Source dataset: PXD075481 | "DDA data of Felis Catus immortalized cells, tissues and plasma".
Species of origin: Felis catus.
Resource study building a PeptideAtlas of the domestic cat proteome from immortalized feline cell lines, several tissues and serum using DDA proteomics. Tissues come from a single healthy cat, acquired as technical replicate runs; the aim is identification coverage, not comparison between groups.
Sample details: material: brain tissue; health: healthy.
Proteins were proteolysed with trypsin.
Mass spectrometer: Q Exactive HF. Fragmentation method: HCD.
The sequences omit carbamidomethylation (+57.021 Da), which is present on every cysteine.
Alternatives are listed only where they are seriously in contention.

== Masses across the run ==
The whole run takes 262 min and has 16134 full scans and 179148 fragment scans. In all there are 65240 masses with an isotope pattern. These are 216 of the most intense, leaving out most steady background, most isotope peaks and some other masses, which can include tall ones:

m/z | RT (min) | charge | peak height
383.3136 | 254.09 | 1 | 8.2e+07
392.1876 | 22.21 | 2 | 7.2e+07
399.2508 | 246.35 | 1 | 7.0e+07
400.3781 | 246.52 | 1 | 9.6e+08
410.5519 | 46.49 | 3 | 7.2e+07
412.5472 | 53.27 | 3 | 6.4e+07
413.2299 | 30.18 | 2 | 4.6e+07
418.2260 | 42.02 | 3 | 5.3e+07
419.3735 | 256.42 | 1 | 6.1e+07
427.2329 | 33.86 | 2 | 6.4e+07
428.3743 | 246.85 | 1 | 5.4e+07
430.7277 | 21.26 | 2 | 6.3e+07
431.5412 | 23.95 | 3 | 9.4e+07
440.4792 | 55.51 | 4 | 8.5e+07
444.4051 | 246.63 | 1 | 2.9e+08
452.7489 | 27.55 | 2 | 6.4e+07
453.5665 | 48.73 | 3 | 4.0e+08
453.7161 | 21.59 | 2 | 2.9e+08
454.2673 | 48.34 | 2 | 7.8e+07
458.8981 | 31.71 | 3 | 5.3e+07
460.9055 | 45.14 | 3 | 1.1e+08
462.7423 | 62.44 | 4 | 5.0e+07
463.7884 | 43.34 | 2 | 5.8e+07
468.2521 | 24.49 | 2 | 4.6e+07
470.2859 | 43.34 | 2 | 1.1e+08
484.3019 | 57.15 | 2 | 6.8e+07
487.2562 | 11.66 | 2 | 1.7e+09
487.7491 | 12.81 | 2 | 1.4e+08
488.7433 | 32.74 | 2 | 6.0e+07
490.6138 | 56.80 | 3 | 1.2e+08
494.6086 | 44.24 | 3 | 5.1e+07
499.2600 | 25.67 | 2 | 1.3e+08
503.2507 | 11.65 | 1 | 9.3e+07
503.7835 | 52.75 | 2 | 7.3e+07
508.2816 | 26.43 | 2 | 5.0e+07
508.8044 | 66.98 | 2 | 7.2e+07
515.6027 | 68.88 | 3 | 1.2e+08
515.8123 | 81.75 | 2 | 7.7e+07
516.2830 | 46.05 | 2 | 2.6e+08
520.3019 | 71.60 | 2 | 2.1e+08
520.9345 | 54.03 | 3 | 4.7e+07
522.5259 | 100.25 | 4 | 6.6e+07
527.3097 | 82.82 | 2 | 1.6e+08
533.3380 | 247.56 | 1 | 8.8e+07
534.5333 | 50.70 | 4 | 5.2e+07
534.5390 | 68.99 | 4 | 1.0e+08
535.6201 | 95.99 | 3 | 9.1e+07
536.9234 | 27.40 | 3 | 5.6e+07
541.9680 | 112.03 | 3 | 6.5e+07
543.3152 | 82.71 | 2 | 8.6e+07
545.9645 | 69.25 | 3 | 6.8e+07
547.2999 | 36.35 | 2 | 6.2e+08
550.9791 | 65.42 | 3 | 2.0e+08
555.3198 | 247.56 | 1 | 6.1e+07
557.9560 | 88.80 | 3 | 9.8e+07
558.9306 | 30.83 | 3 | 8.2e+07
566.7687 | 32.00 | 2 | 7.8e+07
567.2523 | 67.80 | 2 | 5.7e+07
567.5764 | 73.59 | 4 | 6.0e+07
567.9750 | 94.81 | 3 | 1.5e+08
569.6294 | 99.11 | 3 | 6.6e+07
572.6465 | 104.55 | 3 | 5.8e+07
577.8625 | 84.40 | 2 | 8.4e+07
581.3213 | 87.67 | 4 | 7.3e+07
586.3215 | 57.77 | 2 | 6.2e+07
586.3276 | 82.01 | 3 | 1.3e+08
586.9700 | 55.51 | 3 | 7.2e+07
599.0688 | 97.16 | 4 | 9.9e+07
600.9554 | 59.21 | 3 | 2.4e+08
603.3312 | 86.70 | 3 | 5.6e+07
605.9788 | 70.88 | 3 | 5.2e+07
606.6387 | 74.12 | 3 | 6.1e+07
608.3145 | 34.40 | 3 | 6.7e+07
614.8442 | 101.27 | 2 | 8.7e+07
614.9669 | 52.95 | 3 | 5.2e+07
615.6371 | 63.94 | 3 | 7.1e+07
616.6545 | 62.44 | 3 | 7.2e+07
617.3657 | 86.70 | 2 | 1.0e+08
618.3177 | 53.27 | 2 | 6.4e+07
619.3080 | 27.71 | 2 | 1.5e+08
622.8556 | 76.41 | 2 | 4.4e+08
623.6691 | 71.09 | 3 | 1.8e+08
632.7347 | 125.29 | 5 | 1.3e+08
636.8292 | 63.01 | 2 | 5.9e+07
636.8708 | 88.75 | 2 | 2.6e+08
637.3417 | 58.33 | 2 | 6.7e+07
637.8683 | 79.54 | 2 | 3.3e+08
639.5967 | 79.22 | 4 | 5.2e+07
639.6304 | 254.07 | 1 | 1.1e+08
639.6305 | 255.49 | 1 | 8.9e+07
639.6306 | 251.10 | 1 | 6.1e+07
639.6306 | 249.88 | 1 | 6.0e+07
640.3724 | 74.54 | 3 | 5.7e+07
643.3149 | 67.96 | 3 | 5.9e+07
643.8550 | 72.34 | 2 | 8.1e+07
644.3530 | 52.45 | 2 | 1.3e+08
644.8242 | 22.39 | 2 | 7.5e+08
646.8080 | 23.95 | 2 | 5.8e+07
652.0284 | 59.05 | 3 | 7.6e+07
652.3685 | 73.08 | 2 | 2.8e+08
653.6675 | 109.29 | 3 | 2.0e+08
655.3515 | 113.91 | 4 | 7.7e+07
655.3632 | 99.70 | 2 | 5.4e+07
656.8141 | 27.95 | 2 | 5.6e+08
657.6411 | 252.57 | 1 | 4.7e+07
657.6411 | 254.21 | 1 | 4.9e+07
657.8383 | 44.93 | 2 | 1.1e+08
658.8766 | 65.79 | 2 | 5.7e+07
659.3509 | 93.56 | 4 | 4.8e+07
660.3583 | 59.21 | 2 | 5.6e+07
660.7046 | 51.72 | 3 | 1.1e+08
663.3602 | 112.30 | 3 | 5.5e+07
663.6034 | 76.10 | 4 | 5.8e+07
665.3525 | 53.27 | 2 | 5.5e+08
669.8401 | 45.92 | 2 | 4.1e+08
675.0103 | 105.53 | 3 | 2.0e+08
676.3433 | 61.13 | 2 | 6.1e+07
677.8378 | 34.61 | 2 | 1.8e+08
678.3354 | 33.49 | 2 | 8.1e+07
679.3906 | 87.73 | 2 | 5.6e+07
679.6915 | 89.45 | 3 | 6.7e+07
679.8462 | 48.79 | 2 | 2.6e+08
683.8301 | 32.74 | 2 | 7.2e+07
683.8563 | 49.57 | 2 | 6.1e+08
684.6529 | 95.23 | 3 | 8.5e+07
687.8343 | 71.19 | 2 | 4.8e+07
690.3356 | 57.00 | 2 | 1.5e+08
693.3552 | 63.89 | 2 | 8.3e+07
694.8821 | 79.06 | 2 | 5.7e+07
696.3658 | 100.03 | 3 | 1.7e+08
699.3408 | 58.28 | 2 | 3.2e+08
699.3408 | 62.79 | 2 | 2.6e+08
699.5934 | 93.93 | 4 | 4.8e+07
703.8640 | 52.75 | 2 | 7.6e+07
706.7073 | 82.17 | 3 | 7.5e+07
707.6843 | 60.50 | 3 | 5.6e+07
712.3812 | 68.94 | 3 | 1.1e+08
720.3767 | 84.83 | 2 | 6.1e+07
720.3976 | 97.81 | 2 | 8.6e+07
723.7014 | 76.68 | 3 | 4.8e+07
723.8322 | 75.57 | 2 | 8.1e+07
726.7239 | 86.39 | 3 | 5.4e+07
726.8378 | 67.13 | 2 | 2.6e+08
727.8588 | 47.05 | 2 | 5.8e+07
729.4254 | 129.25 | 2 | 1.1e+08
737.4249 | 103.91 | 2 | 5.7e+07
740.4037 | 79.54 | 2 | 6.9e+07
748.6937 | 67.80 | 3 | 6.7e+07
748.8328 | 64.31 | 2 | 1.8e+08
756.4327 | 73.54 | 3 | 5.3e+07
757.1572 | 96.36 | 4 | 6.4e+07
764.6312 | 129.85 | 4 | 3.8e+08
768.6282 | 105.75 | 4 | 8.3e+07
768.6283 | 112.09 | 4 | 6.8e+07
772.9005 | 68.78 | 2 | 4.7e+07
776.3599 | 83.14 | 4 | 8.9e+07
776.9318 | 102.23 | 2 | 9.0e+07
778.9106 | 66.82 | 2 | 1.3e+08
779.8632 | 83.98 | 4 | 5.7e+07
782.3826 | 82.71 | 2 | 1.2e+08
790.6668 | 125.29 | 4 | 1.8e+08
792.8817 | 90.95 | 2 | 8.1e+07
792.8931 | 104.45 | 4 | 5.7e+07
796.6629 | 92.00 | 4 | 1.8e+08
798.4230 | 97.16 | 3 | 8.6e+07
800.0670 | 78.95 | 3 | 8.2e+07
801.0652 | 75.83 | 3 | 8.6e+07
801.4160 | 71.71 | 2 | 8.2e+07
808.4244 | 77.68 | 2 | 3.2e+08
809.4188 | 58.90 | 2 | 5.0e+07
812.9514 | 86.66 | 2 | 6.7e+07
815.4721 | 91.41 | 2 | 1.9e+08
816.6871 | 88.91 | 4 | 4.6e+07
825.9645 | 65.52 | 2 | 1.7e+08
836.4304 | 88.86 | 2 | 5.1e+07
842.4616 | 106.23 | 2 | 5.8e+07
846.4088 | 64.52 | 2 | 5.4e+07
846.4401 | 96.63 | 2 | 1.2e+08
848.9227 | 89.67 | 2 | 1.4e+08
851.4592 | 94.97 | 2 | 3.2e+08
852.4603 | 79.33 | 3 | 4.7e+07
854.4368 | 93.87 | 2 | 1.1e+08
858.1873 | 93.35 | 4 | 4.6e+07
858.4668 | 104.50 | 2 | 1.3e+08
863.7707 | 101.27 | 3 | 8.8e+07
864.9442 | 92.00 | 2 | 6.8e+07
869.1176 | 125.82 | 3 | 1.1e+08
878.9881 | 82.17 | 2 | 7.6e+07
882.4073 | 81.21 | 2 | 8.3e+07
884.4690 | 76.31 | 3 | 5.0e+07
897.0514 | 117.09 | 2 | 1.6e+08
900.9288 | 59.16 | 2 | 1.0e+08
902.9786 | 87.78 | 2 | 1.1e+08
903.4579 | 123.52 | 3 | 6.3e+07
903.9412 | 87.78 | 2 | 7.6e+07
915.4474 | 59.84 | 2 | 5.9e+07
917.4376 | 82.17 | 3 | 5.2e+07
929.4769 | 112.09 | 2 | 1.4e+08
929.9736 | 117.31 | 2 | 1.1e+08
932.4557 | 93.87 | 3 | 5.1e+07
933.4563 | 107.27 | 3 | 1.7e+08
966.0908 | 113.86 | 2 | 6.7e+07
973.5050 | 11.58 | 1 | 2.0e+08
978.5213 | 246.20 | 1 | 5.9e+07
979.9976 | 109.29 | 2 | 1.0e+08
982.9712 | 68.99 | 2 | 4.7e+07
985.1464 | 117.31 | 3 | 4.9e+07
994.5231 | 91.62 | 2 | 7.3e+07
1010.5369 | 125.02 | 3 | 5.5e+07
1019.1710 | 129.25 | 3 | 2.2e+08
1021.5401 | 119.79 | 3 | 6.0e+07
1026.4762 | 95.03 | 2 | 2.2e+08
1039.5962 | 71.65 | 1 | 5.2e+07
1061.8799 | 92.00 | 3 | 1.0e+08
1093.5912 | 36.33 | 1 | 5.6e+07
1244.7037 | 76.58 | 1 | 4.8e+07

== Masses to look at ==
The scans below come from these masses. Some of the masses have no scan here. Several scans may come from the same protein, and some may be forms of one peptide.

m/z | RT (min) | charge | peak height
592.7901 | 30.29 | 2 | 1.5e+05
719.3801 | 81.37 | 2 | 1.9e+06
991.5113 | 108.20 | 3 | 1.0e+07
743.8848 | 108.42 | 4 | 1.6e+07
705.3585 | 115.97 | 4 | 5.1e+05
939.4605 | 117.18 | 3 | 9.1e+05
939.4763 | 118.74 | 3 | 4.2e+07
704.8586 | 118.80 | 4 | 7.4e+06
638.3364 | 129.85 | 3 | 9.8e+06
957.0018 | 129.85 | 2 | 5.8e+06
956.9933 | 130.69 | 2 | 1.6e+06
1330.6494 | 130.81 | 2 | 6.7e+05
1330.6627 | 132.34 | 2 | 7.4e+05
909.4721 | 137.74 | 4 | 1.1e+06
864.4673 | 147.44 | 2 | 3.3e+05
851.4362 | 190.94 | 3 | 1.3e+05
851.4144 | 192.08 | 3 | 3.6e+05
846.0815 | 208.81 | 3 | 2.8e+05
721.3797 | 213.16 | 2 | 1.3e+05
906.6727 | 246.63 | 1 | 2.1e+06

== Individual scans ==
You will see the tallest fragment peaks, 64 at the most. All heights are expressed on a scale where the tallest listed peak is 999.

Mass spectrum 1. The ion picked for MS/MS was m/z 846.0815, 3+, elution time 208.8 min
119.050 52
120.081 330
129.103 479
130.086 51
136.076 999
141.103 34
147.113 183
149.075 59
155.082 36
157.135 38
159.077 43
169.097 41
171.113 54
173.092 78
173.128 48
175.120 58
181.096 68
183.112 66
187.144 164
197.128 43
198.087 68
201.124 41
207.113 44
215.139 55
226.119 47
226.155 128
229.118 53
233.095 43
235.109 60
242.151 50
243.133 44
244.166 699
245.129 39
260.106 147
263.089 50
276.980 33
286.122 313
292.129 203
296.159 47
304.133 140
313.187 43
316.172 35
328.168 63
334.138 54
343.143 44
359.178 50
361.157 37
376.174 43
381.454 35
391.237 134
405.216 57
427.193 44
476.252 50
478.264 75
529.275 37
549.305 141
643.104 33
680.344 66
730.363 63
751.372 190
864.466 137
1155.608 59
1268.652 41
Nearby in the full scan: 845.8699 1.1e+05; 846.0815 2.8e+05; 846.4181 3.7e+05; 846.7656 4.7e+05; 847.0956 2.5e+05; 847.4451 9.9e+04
Marked peaks: 120.081 imm(F), 129.103 y1-H2O, 130.086 y1-NH3, 136.076 imm(Y), 147.113 y1, 155.082 b2-H2O, 159.077 internal GT, 173.092 b2, 173.128 internal TV-CO, 183.112 internal TV-H2O, 187.144 internal LT-CO, 197.128 internal LT-H2O, 201.124 internal TV, 207.113 internal AY-CO, 215.139 internal LT, 226.155 y2-H2O, 233.095 internal TM, 235.109 internal AY, 242.151 internal QL, 244.166 y2, 245.129 internal FP, 263.089 internal MM, 286.122 b3-H2O, 292.129 internal YQ, 304.133 b3, 313.187 internal QLA, 361.157 internal AMAS, 376.174 internal MML, 391.237 y3, 405.216 internal IYQ, 476.252 internal AIYQ, 478.264 y4, 549.305 y5, 680.344 y6, 730.363 b7-H2O, 751.372 y7, 864.466 y8
ID: ATMMLTVGGTAYAIYQLAMASFPK
Reliability: 99%
Other candidates: nothing close
Source protein: Cytochrome c oxidase subunit 7A2, mitochondrial (A0ABI7XI52)

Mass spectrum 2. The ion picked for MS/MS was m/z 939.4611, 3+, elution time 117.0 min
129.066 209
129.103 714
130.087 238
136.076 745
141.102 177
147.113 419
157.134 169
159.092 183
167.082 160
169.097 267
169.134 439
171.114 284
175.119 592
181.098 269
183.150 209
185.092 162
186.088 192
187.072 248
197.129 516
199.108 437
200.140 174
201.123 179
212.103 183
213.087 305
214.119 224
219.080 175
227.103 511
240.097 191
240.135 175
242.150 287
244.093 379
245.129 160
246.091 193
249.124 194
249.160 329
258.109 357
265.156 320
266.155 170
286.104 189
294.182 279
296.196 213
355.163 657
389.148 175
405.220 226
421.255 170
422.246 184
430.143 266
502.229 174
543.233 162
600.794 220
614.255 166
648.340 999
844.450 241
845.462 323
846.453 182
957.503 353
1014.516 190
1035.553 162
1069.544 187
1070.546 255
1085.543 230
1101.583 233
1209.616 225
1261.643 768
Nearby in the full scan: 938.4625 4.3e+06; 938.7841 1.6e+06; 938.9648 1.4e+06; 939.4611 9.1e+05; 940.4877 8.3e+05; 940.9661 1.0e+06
Marked peaks: 175.119 y1, 600.794 b12 2+, 957.503 b9, 1014.516 b10, 1035.553 y9, 1261.643 y11
ID: RLSLETEGAGEGAAAAAPELSALEEAFR
Reliability: 60%
Other candidates: other, probability 40%
Source protein: Tubulin polymerization promoting protein (TPPP, A0ABI7VPM0), if the peptide is right

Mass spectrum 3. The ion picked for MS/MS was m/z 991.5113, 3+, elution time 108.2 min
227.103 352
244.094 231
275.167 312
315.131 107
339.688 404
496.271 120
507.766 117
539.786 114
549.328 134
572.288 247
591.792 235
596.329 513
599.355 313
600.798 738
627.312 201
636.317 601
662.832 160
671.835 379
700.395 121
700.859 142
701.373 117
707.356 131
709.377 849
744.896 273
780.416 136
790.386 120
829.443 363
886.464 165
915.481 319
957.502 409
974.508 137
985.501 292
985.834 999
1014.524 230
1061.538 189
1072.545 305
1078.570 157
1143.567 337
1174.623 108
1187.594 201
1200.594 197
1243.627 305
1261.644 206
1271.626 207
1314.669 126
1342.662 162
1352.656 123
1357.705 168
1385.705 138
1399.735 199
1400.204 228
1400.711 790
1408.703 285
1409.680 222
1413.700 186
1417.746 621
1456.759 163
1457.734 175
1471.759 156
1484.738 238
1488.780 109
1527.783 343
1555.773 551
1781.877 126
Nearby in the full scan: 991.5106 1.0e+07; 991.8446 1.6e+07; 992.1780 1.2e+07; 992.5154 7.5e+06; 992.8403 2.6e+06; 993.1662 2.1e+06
Marked peaks: 227.103 internal PE, 244.094 internal GEG, 275.167 y4 2+, 315.131 internal EGAG, 339.688 y5 2+, 496.271 y8 2+, 507.766 b10 2+, 539.786 y9 2+, 549.328 y4, 572.288 b11 2+, 591.792 b12-H2O 2+, 596.329 y10 2+, 599.355 b5, 600.798 b12 2+, 627.312 b13-H2O 2+, 636.317 b13 2+, 662.832 b14-H2O 2+, 671.835 b14 2+, 700.395 b6, 700.859 y12-NH3 2+, 707.356 b15 2+, 709.377 y12 2+, 744.896 y13 2+, 780.416 y14 2+, 790.386 y6-NH3, 829.443 b7, 886.464 b8, 915.481 y18 2+, 957.502 b9, 974.508 y8-NH3, 985.501 prec-H2O 3+, 985.834 prec-NH3 3+, 1014.524 b10, 1061.538 y9-NH3, 1072.545 y22 2+, 1078.570 y9, 1143.567 b11, 1174.623 y10-NH3, 1187.594 y24 2+, 1200.594 b12, 1243.627 a13, 1271.626 b13, 1314.669 a14, 1342.662 b14, 1385.705 a15, 1399.735 y12-H2O, 1400.204 y28-NH3 2+, 1400.711 y12-NH3, 1408.703 y28 2+, 1413.700 b15, 1417.746 y12, 1471.759 y13-NH3, 1484.738 b16, 1488.780 y13, 1527.783 a17, 1555.773 b17, 1781.877 b19
ID: RLSLETEGAGEGAAAAAPELSALEEAFRR
Reliability: 99%
Other candidates: nothing close
Source protein: Tubulin polymerization promoting protein (TPPP, A0ABI7VPM0)

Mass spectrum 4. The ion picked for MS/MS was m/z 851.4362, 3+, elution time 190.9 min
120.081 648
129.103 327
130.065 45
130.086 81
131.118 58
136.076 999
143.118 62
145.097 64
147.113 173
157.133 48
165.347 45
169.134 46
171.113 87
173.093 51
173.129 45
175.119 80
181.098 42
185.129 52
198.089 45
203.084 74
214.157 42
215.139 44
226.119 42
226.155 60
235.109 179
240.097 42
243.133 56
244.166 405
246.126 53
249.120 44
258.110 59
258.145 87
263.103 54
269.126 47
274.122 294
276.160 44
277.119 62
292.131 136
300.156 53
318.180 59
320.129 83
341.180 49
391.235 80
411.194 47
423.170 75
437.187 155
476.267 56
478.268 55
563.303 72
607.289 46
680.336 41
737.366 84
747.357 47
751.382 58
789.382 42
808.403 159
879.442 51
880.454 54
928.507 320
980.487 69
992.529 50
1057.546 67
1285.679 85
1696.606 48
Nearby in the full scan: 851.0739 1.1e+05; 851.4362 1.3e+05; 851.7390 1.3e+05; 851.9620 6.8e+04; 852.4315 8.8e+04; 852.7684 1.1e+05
Compared with scan 1, the neutral mass is about 16.06 Da heavier. Shared peaks include that scan's b2, y1, y2, y3, y4 and y7.
Marked peaks: 120.081 imm(F), 129.103 y1-H2O, 130.086 y1-NH3, 136.076 imm(Y), 145.097 a2, 147.113 y1, 157.133 internal AI-CO, 173.093 b2, 185.129 internal AI, 203.084 internal AM, 215.139 internal LT, 226.155 y2-H2O, 235.109 internal AY, 244.166 y2, 258.145 internal TVG, 292.131 a3, 320.129 b3, 391.235 y3, 478.268 y4, 751.382 y7, 992.529 y9
ID: ATM(+15.99)MLTVGGTAYAIYQLAMASFPK
Reliability: 80%
Other candidates: ATMM(+15.99)LTVGGTAYAIYQLAMASFPK, probability 10%
Source protein: Cytochrome c oxidase subunit 7A2, mitochondrial (A0ABI7XI52)
Probable second peptide in the scan: LCYVALDFEQEMATAASSSSLEK (3+, m/z 850.72): 274.122 b2, 437.187 b3, 563.303 y5, 607.289 b5, 737.366 y7, 808.403 y8, 879.442 y9, 980.487 y10

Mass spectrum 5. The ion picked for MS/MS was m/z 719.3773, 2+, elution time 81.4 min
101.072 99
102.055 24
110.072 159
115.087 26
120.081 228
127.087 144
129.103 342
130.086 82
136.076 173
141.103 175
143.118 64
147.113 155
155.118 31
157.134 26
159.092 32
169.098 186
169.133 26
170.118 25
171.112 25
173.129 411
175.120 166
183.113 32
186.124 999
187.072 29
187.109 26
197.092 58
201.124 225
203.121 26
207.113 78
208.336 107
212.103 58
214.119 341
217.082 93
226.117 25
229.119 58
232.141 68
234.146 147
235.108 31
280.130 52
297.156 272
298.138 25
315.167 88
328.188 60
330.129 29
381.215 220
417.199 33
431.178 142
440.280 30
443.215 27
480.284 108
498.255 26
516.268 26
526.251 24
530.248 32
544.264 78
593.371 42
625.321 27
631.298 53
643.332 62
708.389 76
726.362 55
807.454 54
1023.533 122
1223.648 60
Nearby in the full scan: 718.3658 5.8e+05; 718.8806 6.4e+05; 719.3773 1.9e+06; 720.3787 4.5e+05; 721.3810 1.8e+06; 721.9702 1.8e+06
Marked peaks: 120.081 imm(F), 129.103 y1-H2O, 130.086 y1-NH3, 147.113 y1, 173.129 internal VT-CO, 183.113 internal VT-H2O, 186.124 a2, 197.092 b2-NH3, 201.124 internal VT, 207.113 internal FS-CO, 214.119 b2, 217.082 internal TD, 229.119 internal DI, 234.146 y2, 235.108 internal FS, 297.156 b3-H2O, 298.138 b3-NH3, 315.167 b3, 328.188 internal VDI, 330.129 internal DVD, 381.215 y3, 417.199 internal TVTD, 431.178 internal TDVD, 443.215 internal DVDI, 480.284 y4, 498.255 b5-NH3, 593.371 y5, 708.389 y6, 807.454 y7, 1023.533 y9, 1223.648 y11
ID: NVTVTDVDIVFSK picked at isotope +1
Reliability: 65%
Other candidates: other, probability 35%
Source protein: Tubulin polymerization promoting protein (TPPP, A0ABI7VPM0), if the peptide is right

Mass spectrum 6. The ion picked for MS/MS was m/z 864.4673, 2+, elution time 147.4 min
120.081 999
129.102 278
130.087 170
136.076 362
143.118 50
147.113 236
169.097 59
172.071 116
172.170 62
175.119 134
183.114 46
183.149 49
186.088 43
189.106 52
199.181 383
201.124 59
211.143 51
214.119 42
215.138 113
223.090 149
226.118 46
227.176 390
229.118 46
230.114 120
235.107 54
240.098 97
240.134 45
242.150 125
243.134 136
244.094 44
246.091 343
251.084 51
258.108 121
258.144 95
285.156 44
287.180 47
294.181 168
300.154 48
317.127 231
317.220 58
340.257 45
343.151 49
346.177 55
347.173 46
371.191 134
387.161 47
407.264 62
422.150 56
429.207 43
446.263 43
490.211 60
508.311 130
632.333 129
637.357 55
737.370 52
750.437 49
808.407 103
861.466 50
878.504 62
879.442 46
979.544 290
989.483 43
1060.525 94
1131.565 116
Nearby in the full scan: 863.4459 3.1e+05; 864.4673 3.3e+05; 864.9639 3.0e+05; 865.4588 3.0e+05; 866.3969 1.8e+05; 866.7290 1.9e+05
Marked peaks: 129.102 y1-H2O, 130.087 y1-NH3, 147.113 y1, 199.181 a2, 227.176 b2, 258.108 internal AAD, 300.154 internal EAV, 317.220 y3, 340.257 b3, 371.191 internal LEQ, 446.263 y4, 632.333 y5, 989.483 y8, 1060.525 y9, 1131.565 y10
ID: LLLEQAADEIWEAVK
Reliability: 99%
Other candidates: nothing close
Source protein: Ubiquitin-like modifier-activating enzyme ATG7 (CPT2, A0ABI7XJM3)

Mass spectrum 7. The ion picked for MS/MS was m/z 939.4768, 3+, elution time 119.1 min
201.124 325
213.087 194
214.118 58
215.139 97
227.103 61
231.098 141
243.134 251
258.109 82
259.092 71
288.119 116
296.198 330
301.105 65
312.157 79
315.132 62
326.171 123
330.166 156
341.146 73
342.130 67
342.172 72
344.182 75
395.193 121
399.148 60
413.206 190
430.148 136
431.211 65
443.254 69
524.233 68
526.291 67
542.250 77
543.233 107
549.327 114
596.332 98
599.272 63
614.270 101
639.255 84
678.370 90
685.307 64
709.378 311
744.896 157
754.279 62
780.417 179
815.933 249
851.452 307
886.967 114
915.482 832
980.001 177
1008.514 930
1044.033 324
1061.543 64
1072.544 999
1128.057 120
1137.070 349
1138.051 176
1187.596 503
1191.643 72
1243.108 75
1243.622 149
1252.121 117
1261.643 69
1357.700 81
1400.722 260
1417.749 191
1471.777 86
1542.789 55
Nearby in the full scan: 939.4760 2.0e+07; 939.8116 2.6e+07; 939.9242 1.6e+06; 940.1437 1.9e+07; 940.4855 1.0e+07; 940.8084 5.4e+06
Relative to scan 3, the neutral mass is about 156.10 Da lighter. The peaks in common include scan 3's y10 2+, y12, y12 2+, y13 2+, y14 2+, y18 2+, y22 2+ and y24 2+. Moved by the same mass: scan 3's b5 to 443.254 (b4 here).
Marked peaks: 201.124 b2, 213.087 internal ET-H2O, 214.118 internal AAA, 215.139 internal LE-CO, 227.103 internal PE, 231.098 internal ET, 243.134 internal LE, 258.109 internal EGA, 259.092 internal EE, 288.119 internal TEG, 296.198 b3-H2O, 312.157 internal SLE-H2O, 315.132 internal EGAG, 326.171 internal LET-H2O, 330.166 internal SLE, 344.182 internal LET, 431.211 internal SLET, 443.254 b4, 526.291 b5-H2O, 549.327 y4, 596.332 y10 2+, 678.370 y5, 709.378 y12 2+, 744.896 y13 2+, 780.417 y14 2+, 815.933 y15 2+, 851.452 y16 2+, 886.967 y17 2+, 915.482 y18 2+, 980.001 y19 2+, 1008.514 y20 2+, 1044.033 y21 2+, 1061.543 y9-NH3, 1072.544 y22 2+, 1128.057 y23-H2O 2+, 1137.070 y23 2+, 1187.596 y24 2+, 1191.643 y10, 1243.108 y25-H2O 2+, 1252.121 y25 2+, 1400.722 y12-NH3, 1417.749 y12, 1542.789 y14-NH3
ID: LSLETEGAGEGAAAAAPELSALEEAFRR
Reliability: 99%
Other candidates: nothing close
Source protein: Tubulin polymerization promoting protein (TPPP, A0ABI7VPM0)

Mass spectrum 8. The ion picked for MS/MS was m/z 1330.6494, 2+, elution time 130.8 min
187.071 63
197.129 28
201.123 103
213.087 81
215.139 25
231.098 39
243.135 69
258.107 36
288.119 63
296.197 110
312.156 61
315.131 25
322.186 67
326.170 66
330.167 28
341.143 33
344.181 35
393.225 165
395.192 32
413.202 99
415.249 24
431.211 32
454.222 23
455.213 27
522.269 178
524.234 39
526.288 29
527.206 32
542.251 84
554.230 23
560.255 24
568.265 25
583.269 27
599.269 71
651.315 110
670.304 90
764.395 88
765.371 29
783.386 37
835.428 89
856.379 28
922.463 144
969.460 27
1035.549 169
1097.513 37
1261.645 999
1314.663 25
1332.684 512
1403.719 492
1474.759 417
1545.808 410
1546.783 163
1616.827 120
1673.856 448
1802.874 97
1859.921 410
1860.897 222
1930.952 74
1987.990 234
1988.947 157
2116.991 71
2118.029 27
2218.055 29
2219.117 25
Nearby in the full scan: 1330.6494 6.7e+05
Marked peaks: 187.071 internal EG, 201.123 b2, 213.087 internal ET-H2O, 215.139 internal LE-CO, 231.098 internal ET, 243.135 internal LE, 258.107 internal EGA, 288.119 internal TEG, 296.197 b3-H2O, 312.156 internal SLE-H2O, 315.131 internal EGAG, 322.186 y2, 326.170 internal LET-H2O, 330.167 internal SLE, 344.181 internal LET, 393.225 y3, 431.211 internal SLET, 522.269 y4, 526.288 b5-H2O, 651.315 y5, 764.395 y6, 783.386 b8-H2O, 835.428 y7, 922.463 y8, 969.460 b10-H2O, 1035.549 y9, 1097.513 b12-H2O, 1261.645 y11, 1314.663 y12-H2O, 1332.684 y12, 1403.719 y13, 1474.759 y14, 1545.808 y15, 1616.827 y16, 1673.856 y17, 1802.874 y18, 1859.921 y19, 1930.952 y20, 1987.990 y21, 2116.991 y22, 2218.055 y23
ID: LSLETEGAGEGAAAAAPELSALEEAFR
Reliability: 99%
Other candidates: nothing close
Source protein: Tubulin polymerization promoting protein (TPPP, A0ABI7VPM0)

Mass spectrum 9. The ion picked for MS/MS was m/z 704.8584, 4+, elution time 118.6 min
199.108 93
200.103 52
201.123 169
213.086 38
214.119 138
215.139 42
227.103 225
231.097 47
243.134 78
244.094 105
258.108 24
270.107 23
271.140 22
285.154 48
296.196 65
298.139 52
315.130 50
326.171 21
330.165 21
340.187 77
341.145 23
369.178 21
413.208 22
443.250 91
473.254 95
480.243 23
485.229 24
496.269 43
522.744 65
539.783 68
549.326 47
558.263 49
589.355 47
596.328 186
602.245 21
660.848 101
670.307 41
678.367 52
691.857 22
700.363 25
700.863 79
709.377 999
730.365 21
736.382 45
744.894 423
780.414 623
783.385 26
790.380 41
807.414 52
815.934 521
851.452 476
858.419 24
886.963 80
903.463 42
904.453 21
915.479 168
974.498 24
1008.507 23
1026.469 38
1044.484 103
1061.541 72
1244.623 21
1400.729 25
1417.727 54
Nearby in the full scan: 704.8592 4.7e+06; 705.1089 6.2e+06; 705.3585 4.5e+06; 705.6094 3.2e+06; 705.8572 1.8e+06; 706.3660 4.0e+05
The same neutral mass as scan 7, at another charge and at about the same time. The peaks in common include scan 7's y12 2+, y13 2+, y14 2+, y15 2+, y16 2+, y17 2+, y18 2+ and y20 2+.
Marked peaks: 199.108 internal PE-CO, 200.103 internal GAA, 201.123 b2, 213.086 internal ET-H2O, 214.119 internal AAA, 215.139 internal LE-CO, 227.103 internal PE, 231.097 internal ET, 243.134 internal LE, 244.094 internal GEG, 258.108 internal EGA, 271.140 internal GAAA, 285.154 internal AAAA, 296.196 b3-H2O, 298.139 internal APE, 315.130 internal EGAG, 330.165 internal SLE, 340.187 internal PEL, 369.178 internal AAPE, 443.250 b4, 473.254 y12 3+, 496.269 y8 2+, 539.783 y9 2+, 549.326 y4, 596.328 y10 2+, 660.848 y11 2+, 678.367 y5, 700.363 prec-H2O 4+, 700.863 y12-NH3 2+, 709.377 y12 2+, 730.365 b7, 736.382 y13-NH3 2+, 744.894 y13 2+, 780.414 y14 2+, 783.385 b8-H2O, 790.380 y6-NH3, 807.414 y6, 815.934 y15 2+, 851.452 y16 2+, 858.419 b9, 886.963 y17 2+, 903.463 y7-NH3, 915.479 y18 2+, 974.498 y8-NH3, 1008.507 y20 2+, 1026.469 b11-H2O, 1044.484 b11, 1061.541 y9-NH3, 1400.729 y12-NH3, 1417.727 y12
ID: LSLETEGAGEGAAAAAPELSALEEAFRR
Reliability: 99%
Other candidates: nothing close
Source protein: Tubulin polymerization promoting protein (TPPP, A0ABI7VPM0)

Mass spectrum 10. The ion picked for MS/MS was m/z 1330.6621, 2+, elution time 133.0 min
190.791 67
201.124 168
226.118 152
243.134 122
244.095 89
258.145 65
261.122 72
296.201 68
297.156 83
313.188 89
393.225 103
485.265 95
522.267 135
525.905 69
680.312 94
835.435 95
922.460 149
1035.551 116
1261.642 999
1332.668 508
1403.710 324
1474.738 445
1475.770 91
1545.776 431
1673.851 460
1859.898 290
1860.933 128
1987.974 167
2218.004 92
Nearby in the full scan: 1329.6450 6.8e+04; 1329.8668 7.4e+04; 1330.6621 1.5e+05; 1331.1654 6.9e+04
The same precursor as scan 8, but 2 min later. The peaks in common include that scan's y11, y12, y13, y14, y15, y17, y19 and y21.
Marked peaks: 201.124 b2, 243.134 internal LE, 244.095 internal GEG, 296.201 b3-H2O, 393.225 y3, 522.267 y4, 835.435 y7, 922.460 y8, 1035.551 y9, 1261.642 y11, 1332.668 y12, 1403.710 y13, 1474.738 y14, 1545.776 y15, 1673.851 y17, 1859.898 y19, 1987.974 y21
ID: LSLETEGAGEGAAAAAPELSALEEAFR
Reliability: 99%
Other candidates: nothing close
Source protein: Tubulin polymerization promoting protein (TPPP, A0ABI7VPM0)

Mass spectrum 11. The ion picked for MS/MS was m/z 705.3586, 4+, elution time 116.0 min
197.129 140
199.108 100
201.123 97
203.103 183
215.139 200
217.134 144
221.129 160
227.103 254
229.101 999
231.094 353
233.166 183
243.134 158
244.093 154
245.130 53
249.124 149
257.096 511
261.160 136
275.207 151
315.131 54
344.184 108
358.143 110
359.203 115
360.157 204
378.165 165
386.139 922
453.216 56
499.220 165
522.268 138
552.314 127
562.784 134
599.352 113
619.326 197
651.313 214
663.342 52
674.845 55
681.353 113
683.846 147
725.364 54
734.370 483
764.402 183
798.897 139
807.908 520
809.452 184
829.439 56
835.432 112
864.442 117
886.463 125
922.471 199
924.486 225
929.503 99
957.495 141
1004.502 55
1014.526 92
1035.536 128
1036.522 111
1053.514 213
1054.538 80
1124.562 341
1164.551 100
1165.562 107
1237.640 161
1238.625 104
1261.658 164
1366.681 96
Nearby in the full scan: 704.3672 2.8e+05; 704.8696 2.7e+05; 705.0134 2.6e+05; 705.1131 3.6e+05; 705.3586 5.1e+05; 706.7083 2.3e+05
Marked peaks: 453.216 y8-NH3 2+, 522.268 y4, 599.352 b5, 651.313 y5, 734.370 b16-NH3 2+, 764.402 y6, 829.439 b7, 835.432 y7, 886.463 b8, 922.471 y8, 929.503 a9, 957.495 b9, 1014.526 b10, 1035.536 y9, 1165.562 y24-NH3 2+, 1261.658 y11
ID: RLSLETEGAGEGAAAAAPELSALEEAFR picked at isotope +2
Reliability: 90%
Other candidates: nothing close
Source protein: Tubulin polymerization promoting protein (TPPP, A0ABI7VPM0)

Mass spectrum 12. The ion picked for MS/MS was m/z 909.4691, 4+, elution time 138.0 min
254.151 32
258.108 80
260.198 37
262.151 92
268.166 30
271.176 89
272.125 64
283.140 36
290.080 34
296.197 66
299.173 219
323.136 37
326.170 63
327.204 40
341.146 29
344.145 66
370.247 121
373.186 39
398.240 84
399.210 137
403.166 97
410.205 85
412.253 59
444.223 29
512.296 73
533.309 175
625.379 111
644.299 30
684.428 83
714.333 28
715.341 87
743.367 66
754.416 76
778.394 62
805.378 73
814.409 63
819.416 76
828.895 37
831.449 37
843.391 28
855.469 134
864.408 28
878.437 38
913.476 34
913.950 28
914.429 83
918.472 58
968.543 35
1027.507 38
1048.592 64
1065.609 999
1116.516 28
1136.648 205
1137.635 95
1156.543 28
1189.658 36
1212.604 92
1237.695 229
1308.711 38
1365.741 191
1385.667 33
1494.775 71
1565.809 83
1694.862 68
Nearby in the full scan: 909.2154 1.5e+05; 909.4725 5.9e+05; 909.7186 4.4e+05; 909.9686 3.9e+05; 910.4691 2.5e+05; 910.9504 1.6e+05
Marked peaks: 258.108 internal AEG, 262.151 y2, 271.176 a4, 272.125 internal EAA, 290.080 internal CE, 299.173 b4, 370.247 a5, 398.240 b5, 399.210 y3, 403.166 internal LCE, 512.296 y4, 533.309 y9 2+, 625.379 y5, 754.416 y6, 778.394 b15 2+, 855.469 y7, 878.437 b17 2+, 913.476 b9, 913.950 b18 2+, 968.543 y8, 1048.592 y9-NH3, 1065.609 y9, 1136.648 y10, 1237.695 y11, 1308.711 y12, 1365.741 y13, 1494.775 y14, 1565.809 y15, 1694.862 y16
ID: VAAGVLCELAQDKEAAEAIEAEGATAPLTELLHSR picked at isotope +1
Reliability: 90%
Other candidates: nothing close
Source protein: Catenin beta 1 (CTNNB1, A0ABI7WMP4)

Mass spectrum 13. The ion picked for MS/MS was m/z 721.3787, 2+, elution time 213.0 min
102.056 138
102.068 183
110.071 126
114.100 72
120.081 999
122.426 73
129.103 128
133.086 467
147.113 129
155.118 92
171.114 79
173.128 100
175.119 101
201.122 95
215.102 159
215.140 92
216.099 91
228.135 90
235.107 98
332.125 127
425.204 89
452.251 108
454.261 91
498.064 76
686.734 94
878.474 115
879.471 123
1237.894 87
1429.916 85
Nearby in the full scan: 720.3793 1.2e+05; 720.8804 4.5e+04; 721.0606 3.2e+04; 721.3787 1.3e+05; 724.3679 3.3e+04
Marked peaks: no ion series assigned
ID: unassigned

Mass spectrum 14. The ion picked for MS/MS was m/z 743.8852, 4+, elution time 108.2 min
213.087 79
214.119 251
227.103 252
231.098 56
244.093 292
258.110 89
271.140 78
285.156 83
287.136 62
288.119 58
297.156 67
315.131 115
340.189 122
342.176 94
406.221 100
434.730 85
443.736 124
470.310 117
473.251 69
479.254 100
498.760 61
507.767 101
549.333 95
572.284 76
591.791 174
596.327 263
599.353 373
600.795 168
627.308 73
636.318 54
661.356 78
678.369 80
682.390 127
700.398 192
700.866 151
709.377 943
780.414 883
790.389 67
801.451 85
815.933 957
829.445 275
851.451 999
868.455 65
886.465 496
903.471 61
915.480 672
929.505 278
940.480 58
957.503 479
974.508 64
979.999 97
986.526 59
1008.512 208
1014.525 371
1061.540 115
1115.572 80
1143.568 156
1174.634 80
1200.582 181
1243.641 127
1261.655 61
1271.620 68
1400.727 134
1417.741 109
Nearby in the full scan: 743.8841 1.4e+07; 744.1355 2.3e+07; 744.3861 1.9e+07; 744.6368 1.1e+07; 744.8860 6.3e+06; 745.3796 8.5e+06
The same neutral mass as scan 3, in a different charge state and at about the same time. Shared peaks include that scan's b13, b13 2+, y4, y10 2+, y12, y12 2+, y14 2+ and y18 2+.
Marked peaks: 213.087 internal ET-H2O, 214.119 internal AAA, 227.103 internal PE, 231.098 internal ET, 244.093 internal GEG, 258.110 internal EGA, 271.140 internal GAAA, 285.156 internal AAAA, 288.119 internal TEG, 315.131 internal EGAG, 340.189 internal PEL, 406.221 b7-H2O 2+, 434.730 b8-H2O 2+, 443.736 b8 2+, 470.310 b4, 473.251 y12 3+, 479.254 b9 2+, 498.760 b10-H2O 2+, 507.767 b10 2+, 549.333 y4, 572.284 b11 2+, 591.791 b12-H2O 2+, 596.327 y10 2+, 599.353 b5, 600.795 b12 2+, 627.308 b13-H2O 2+, 636.318 b13 2+, 678.369 y5, 682.390 b6-H2O, 700.398 b6, 700.866 y12-NH3 2+, 709.377 y12 2+, 780.414 y14 2+, 790.389 y6-NH3, 801.451 a7, 815.933 y15 2+, 829.445 b7, 851.451 y16 2+, 868.455 b8-H2O, 886.465 b8, 903.471 y7-NH3, 915.480 y18 2+, 929.505 a9, 940.480 b9-NH3, 957.503 b9, 974.508 y8-NH3, 979.999 y19 2+, 986.526 a10, 1008.512 y20 2+, 1014.525 b10, 1061.540 y9-NH3, 1115.572 a11, 1143.568 b11, 1174.634 y10-NH3, 1200.582 b12, 1271.620 b13, 1400.727 y12-NH3, 1417.741 y12
ID: RLSLETEGAGEGAAAAAPELSALEEAFRR
Reliability: 99%
Other candidates: nothing close
Source protein: Tubulin polymerization promoting protein (TPPP, A0ABI7VPM0)

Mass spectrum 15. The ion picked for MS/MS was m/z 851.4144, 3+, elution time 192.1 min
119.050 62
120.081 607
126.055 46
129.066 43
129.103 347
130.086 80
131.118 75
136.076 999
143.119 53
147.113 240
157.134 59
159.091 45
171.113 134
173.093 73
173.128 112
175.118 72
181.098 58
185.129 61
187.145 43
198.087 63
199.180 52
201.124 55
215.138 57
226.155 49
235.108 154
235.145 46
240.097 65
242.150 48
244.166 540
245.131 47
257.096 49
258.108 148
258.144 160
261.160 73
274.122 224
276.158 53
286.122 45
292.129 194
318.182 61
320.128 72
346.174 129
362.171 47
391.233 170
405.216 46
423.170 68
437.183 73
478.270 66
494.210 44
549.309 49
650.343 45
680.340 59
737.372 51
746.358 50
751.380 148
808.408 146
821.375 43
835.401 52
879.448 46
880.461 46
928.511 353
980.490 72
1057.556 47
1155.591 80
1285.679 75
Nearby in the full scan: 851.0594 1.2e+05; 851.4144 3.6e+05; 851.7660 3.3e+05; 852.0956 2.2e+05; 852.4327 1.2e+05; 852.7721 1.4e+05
Against scan 1, the neutral mass is about 16.00 Da heavier. Recurring here: scan 1's b2, y1, y2, y3, y4, y5, y6 and y7.
Marked peaks: 120.081 imm(F), 129.103 y1-H2O, 130.086 y1-NH3, 136.076 imm(Y), 147.113 y1, 157.134 internal AI-CO, 173.093 b2, 173.128 internal TV-CO, 185.129 internal AI, 187.145 internal LT-CO, 201.124 internal TV, 215.138 internal LT, 226.155 y2-H2O, 235.108 internal AY, 242.150 internal QL, 244.166 y2, 258.144 internal TVG, 274.122 internal AMA, 286.122 b3-H2O, 292.129 internal YQ, 391.233 y3, 405.216 internal IYQ, 437.183 internal MASF, 478.270 y4, 549.309 y5, 680.340 y6, 746.358 b7-H2O, 751.380 y7, 821.375 b8, 1155.591 y10
ID: ATMM(+15.99)LTVGGTAYAIYQLAMASFPK
Reliability: 55%
Other candidates: ATM(+15.99)MLTVGGTAYAIYQLAMASFPK, probability 35%
Source protein: Cytochrome c oxidase subunit 7A2, mitochondrial (A0ABI7XI52)

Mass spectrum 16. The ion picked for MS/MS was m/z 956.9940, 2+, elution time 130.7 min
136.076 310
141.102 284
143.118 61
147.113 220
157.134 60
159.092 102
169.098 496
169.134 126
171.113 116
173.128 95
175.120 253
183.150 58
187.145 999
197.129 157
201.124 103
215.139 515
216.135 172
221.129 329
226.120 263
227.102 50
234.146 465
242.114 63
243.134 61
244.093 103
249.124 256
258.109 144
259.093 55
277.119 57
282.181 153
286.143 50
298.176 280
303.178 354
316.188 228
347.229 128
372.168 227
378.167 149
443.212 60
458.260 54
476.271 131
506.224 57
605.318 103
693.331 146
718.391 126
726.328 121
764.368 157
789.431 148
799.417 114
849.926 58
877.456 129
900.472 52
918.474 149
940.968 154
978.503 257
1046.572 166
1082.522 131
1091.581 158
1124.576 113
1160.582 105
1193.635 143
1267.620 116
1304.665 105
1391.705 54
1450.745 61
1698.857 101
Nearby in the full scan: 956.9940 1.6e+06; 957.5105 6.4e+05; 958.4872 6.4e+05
Marked peaks: 147.113 y1, 173.128 internal LS-CO, 187.145 a2, 197.129 b2-H2O, 201.124 internal LS, 215.139 b2, 216.135 y2-H2O, 221.129 internal TF-CO, 234.146 y2, 243.134 internal LE, 249.124 internal TF, 258.109 internal EQ, 259.093 internal EE, 277.119 internal FE, 298.176 b3-H2O, 316.188 b3, 347.229 y3, 378.167 internal TFE, 443.212 internal EALE, 458.260 y4-H2O, 476.271 y4, 506.224 internal TFEQ, 605.318 y5, 718.391 y6, 789.431 y7, 799.417 y13 2+, 849.926 y14 2+, 900.472 y8-H2O, 918.474 y8, 978.503 b8-NH3, 1046.572 y9, 1124.576 b9, 1193.635 y10, 1304.665 y11-NH3, 1450.745 y12, 1698.857 y14
ID: TITFEQFKEALEELSK
Reliability: 99%
Other candidates: nothing close
Source protein: Tubulin polymerization promoting protein (TPPP, A0ABI7VPM0)

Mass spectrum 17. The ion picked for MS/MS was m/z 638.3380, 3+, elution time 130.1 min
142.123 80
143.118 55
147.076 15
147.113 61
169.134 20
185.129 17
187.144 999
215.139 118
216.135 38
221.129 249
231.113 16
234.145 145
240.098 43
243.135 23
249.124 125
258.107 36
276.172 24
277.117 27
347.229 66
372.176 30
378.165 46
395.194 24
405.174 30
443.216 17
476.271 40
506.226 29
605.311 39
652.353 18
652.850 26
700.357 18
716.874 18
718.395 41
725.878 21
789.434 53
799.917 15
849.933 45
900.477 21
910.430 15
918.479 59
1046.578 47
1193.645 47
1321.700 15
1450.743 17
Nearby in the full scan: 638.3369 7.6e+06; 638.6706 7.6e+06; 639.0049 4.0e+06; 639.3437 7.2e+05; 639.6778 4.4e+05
The same neutral mass as scan 16, at another charge. Shared peaks include that scan's y5, y6, y7, y8, y9, y10, y12 and y14 2+.
Marked peaks: 147.113 y1, 185.129 internal AL, 187.144 a2, 215.139 b2, 216.135 y2-H2O, 221.129 internal TF-CO, 231.113 internal TF-H2O, 234.145 y2, 240.098 internal EQ-H2O, 243.135 internal LE, 249.124 internal TF, 258.107 internal EQ, 276.172 internal FK, 277.117 internal FE, 347.229 y3, 372.176 internal LEE, 378.165 internal TFE, 405.174 internal FEQ, 443.216 internal EALE, 476.271 y4, 506.226 internal TFEQ, 605.311 y5, 652.353 y11-H2O 2+, 652.850 y11-H2O 2+ iso1, 716.874 y12-H2O 2+, 718.395 y6, 725.878 y12 2+, 789.434 y7, 849.933 y14 2+, 918.479 y8, 1046.578 y9, 1193.645 y10, 1321.700 y11, 1450.743 y12
ID: TITFEQFKEALEELSK
Reliability: 99%
Other candidates: nothing close
Source protein: Tubulin polymerization promoting protein (TPPP, A0ABI7VPM0)

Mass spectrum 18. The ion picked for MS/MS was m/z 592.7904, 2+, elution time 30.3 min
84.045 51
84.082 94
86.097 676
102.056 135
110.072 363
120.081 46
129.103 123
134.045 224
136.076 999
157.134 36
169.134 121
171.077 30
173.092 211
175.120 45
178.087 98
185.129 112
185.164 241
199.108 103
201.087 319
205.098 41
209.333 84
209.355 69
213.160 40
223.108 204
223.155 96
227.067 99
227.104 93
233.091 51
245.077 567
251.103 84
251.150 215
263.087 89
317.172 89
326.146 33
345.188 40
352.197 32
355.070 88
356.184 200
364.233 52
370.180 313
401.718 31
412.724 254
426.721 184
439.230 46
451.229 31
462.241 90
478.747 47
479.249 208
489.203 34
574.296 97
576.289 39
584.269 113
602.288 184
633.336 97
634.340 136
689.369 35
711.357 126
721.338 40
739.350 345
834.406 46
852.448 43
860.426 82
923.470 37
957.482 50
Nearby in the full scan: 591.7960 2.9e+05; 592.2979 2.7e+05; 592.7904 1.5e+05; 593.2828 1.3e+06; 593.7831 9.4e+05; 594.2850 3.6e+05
Marked peaks: 86.097 imm(L/I), 136.076 imm(Y), 175.120 y1, 370.180 y6 2+, 426.721 y7 2+, 462.241 y8 2+, 576.289 y5, 584.269 prec-NH3 2+, 739.350 y6, 923.470 y8
ID: TCAIYGAICR
Reliability: 95%
Other candidates: nothing close
Source protein: Uncharacterized protein (LOC109499182, A0ABI7W3H6)

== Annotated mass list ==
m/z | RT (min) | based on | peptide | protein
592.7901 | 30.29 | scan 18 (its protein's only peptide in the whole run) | TCAIYGAICR | Uncharacterized protein (A0ABI7W3H6) (rests on one peptide)
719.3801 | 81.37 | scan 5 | NVTVTDVDIVFSK picked at isotope +1 (uncertain) | TPPP, if the peptide is right
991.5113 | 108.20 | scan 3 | RLSLETEGAGEGAAAAAPELSALEEAFRR | TPPP
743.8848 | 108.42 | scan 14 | RLSLETEGAGEGAAAAAPELSALEEAFRR | TPPP
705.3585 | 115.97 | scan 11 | RLSLETEGAGEGAAAAAPELSALEEAFR picked at isotope +2 | TPPP
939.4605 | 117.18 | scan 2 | RLSLETEGAGEGAAAAAPELSALEEAFR (uncertain) | TPPP, if the peptide is right
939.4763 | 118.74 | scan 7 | LSLETEGAGEGAAAAAPELSALEEAFRR | TPPP
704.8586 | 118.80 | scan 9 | LSLETEGAGEGAAAAAPELSALEEAFRR | TPPP
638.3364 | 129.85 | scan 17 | TITFEQFKEALEELSK | TPPP
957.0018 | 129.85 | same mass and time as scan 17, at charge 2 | TITFEQFKEALEELSK | TPPP
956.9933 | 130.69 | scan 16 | TITFEQFKEALEELSK | TPPP
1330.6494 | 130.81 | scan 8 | LSLETEGAGEGAAAAAPELSALEEAFR | TPPP
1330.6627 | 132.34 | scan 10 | LSLETEGAGEGAAAAAPELSALEEAFR | TPPP
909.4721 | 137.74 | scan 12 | VAAGVLCELAQDKEAAEAIEAEGATAPLTELLHSR picked at isotope +1 | CTNNB1
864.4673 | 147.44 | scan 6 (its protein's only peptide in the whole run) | LLLEQAADEIWEAVK | CPT2 (rests on one peptide)
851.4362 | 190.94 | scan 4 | ATM(+15.99)MLTVGGTAYAIYQLAMASFPK (site uncertain) | Cytochrome c oxidase subunit 7A2, mitochondrial (A0ABI7XI52)
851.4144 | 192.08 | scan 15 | ATMM(+15.99)LTVGGTAYAIYQLAMASFPK (site uncertain) | Cytochrome c oxidase subunit 7A2, mitochondrial (A0ABI7XI52)
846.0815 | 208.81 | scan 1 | ATMMLTVGGTAYAIYQLAMASFPK | Cytochrome c oxidase subunit 7A2, mitochondrial (A0ABI7XI52)
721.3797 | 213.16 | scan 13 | no label | -
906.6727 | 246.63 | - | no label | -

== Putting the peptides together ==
- Scans 3, 7, 8, 9, 10, 11, 14, 16 and 17: 5 peptides of Tubulin polymerization promoting protein (TPPP, A0ABI7VPM0). These scans cover residues 55-83 and 136-151 of its 245 residues. Scans 2 and 5 may belong here too.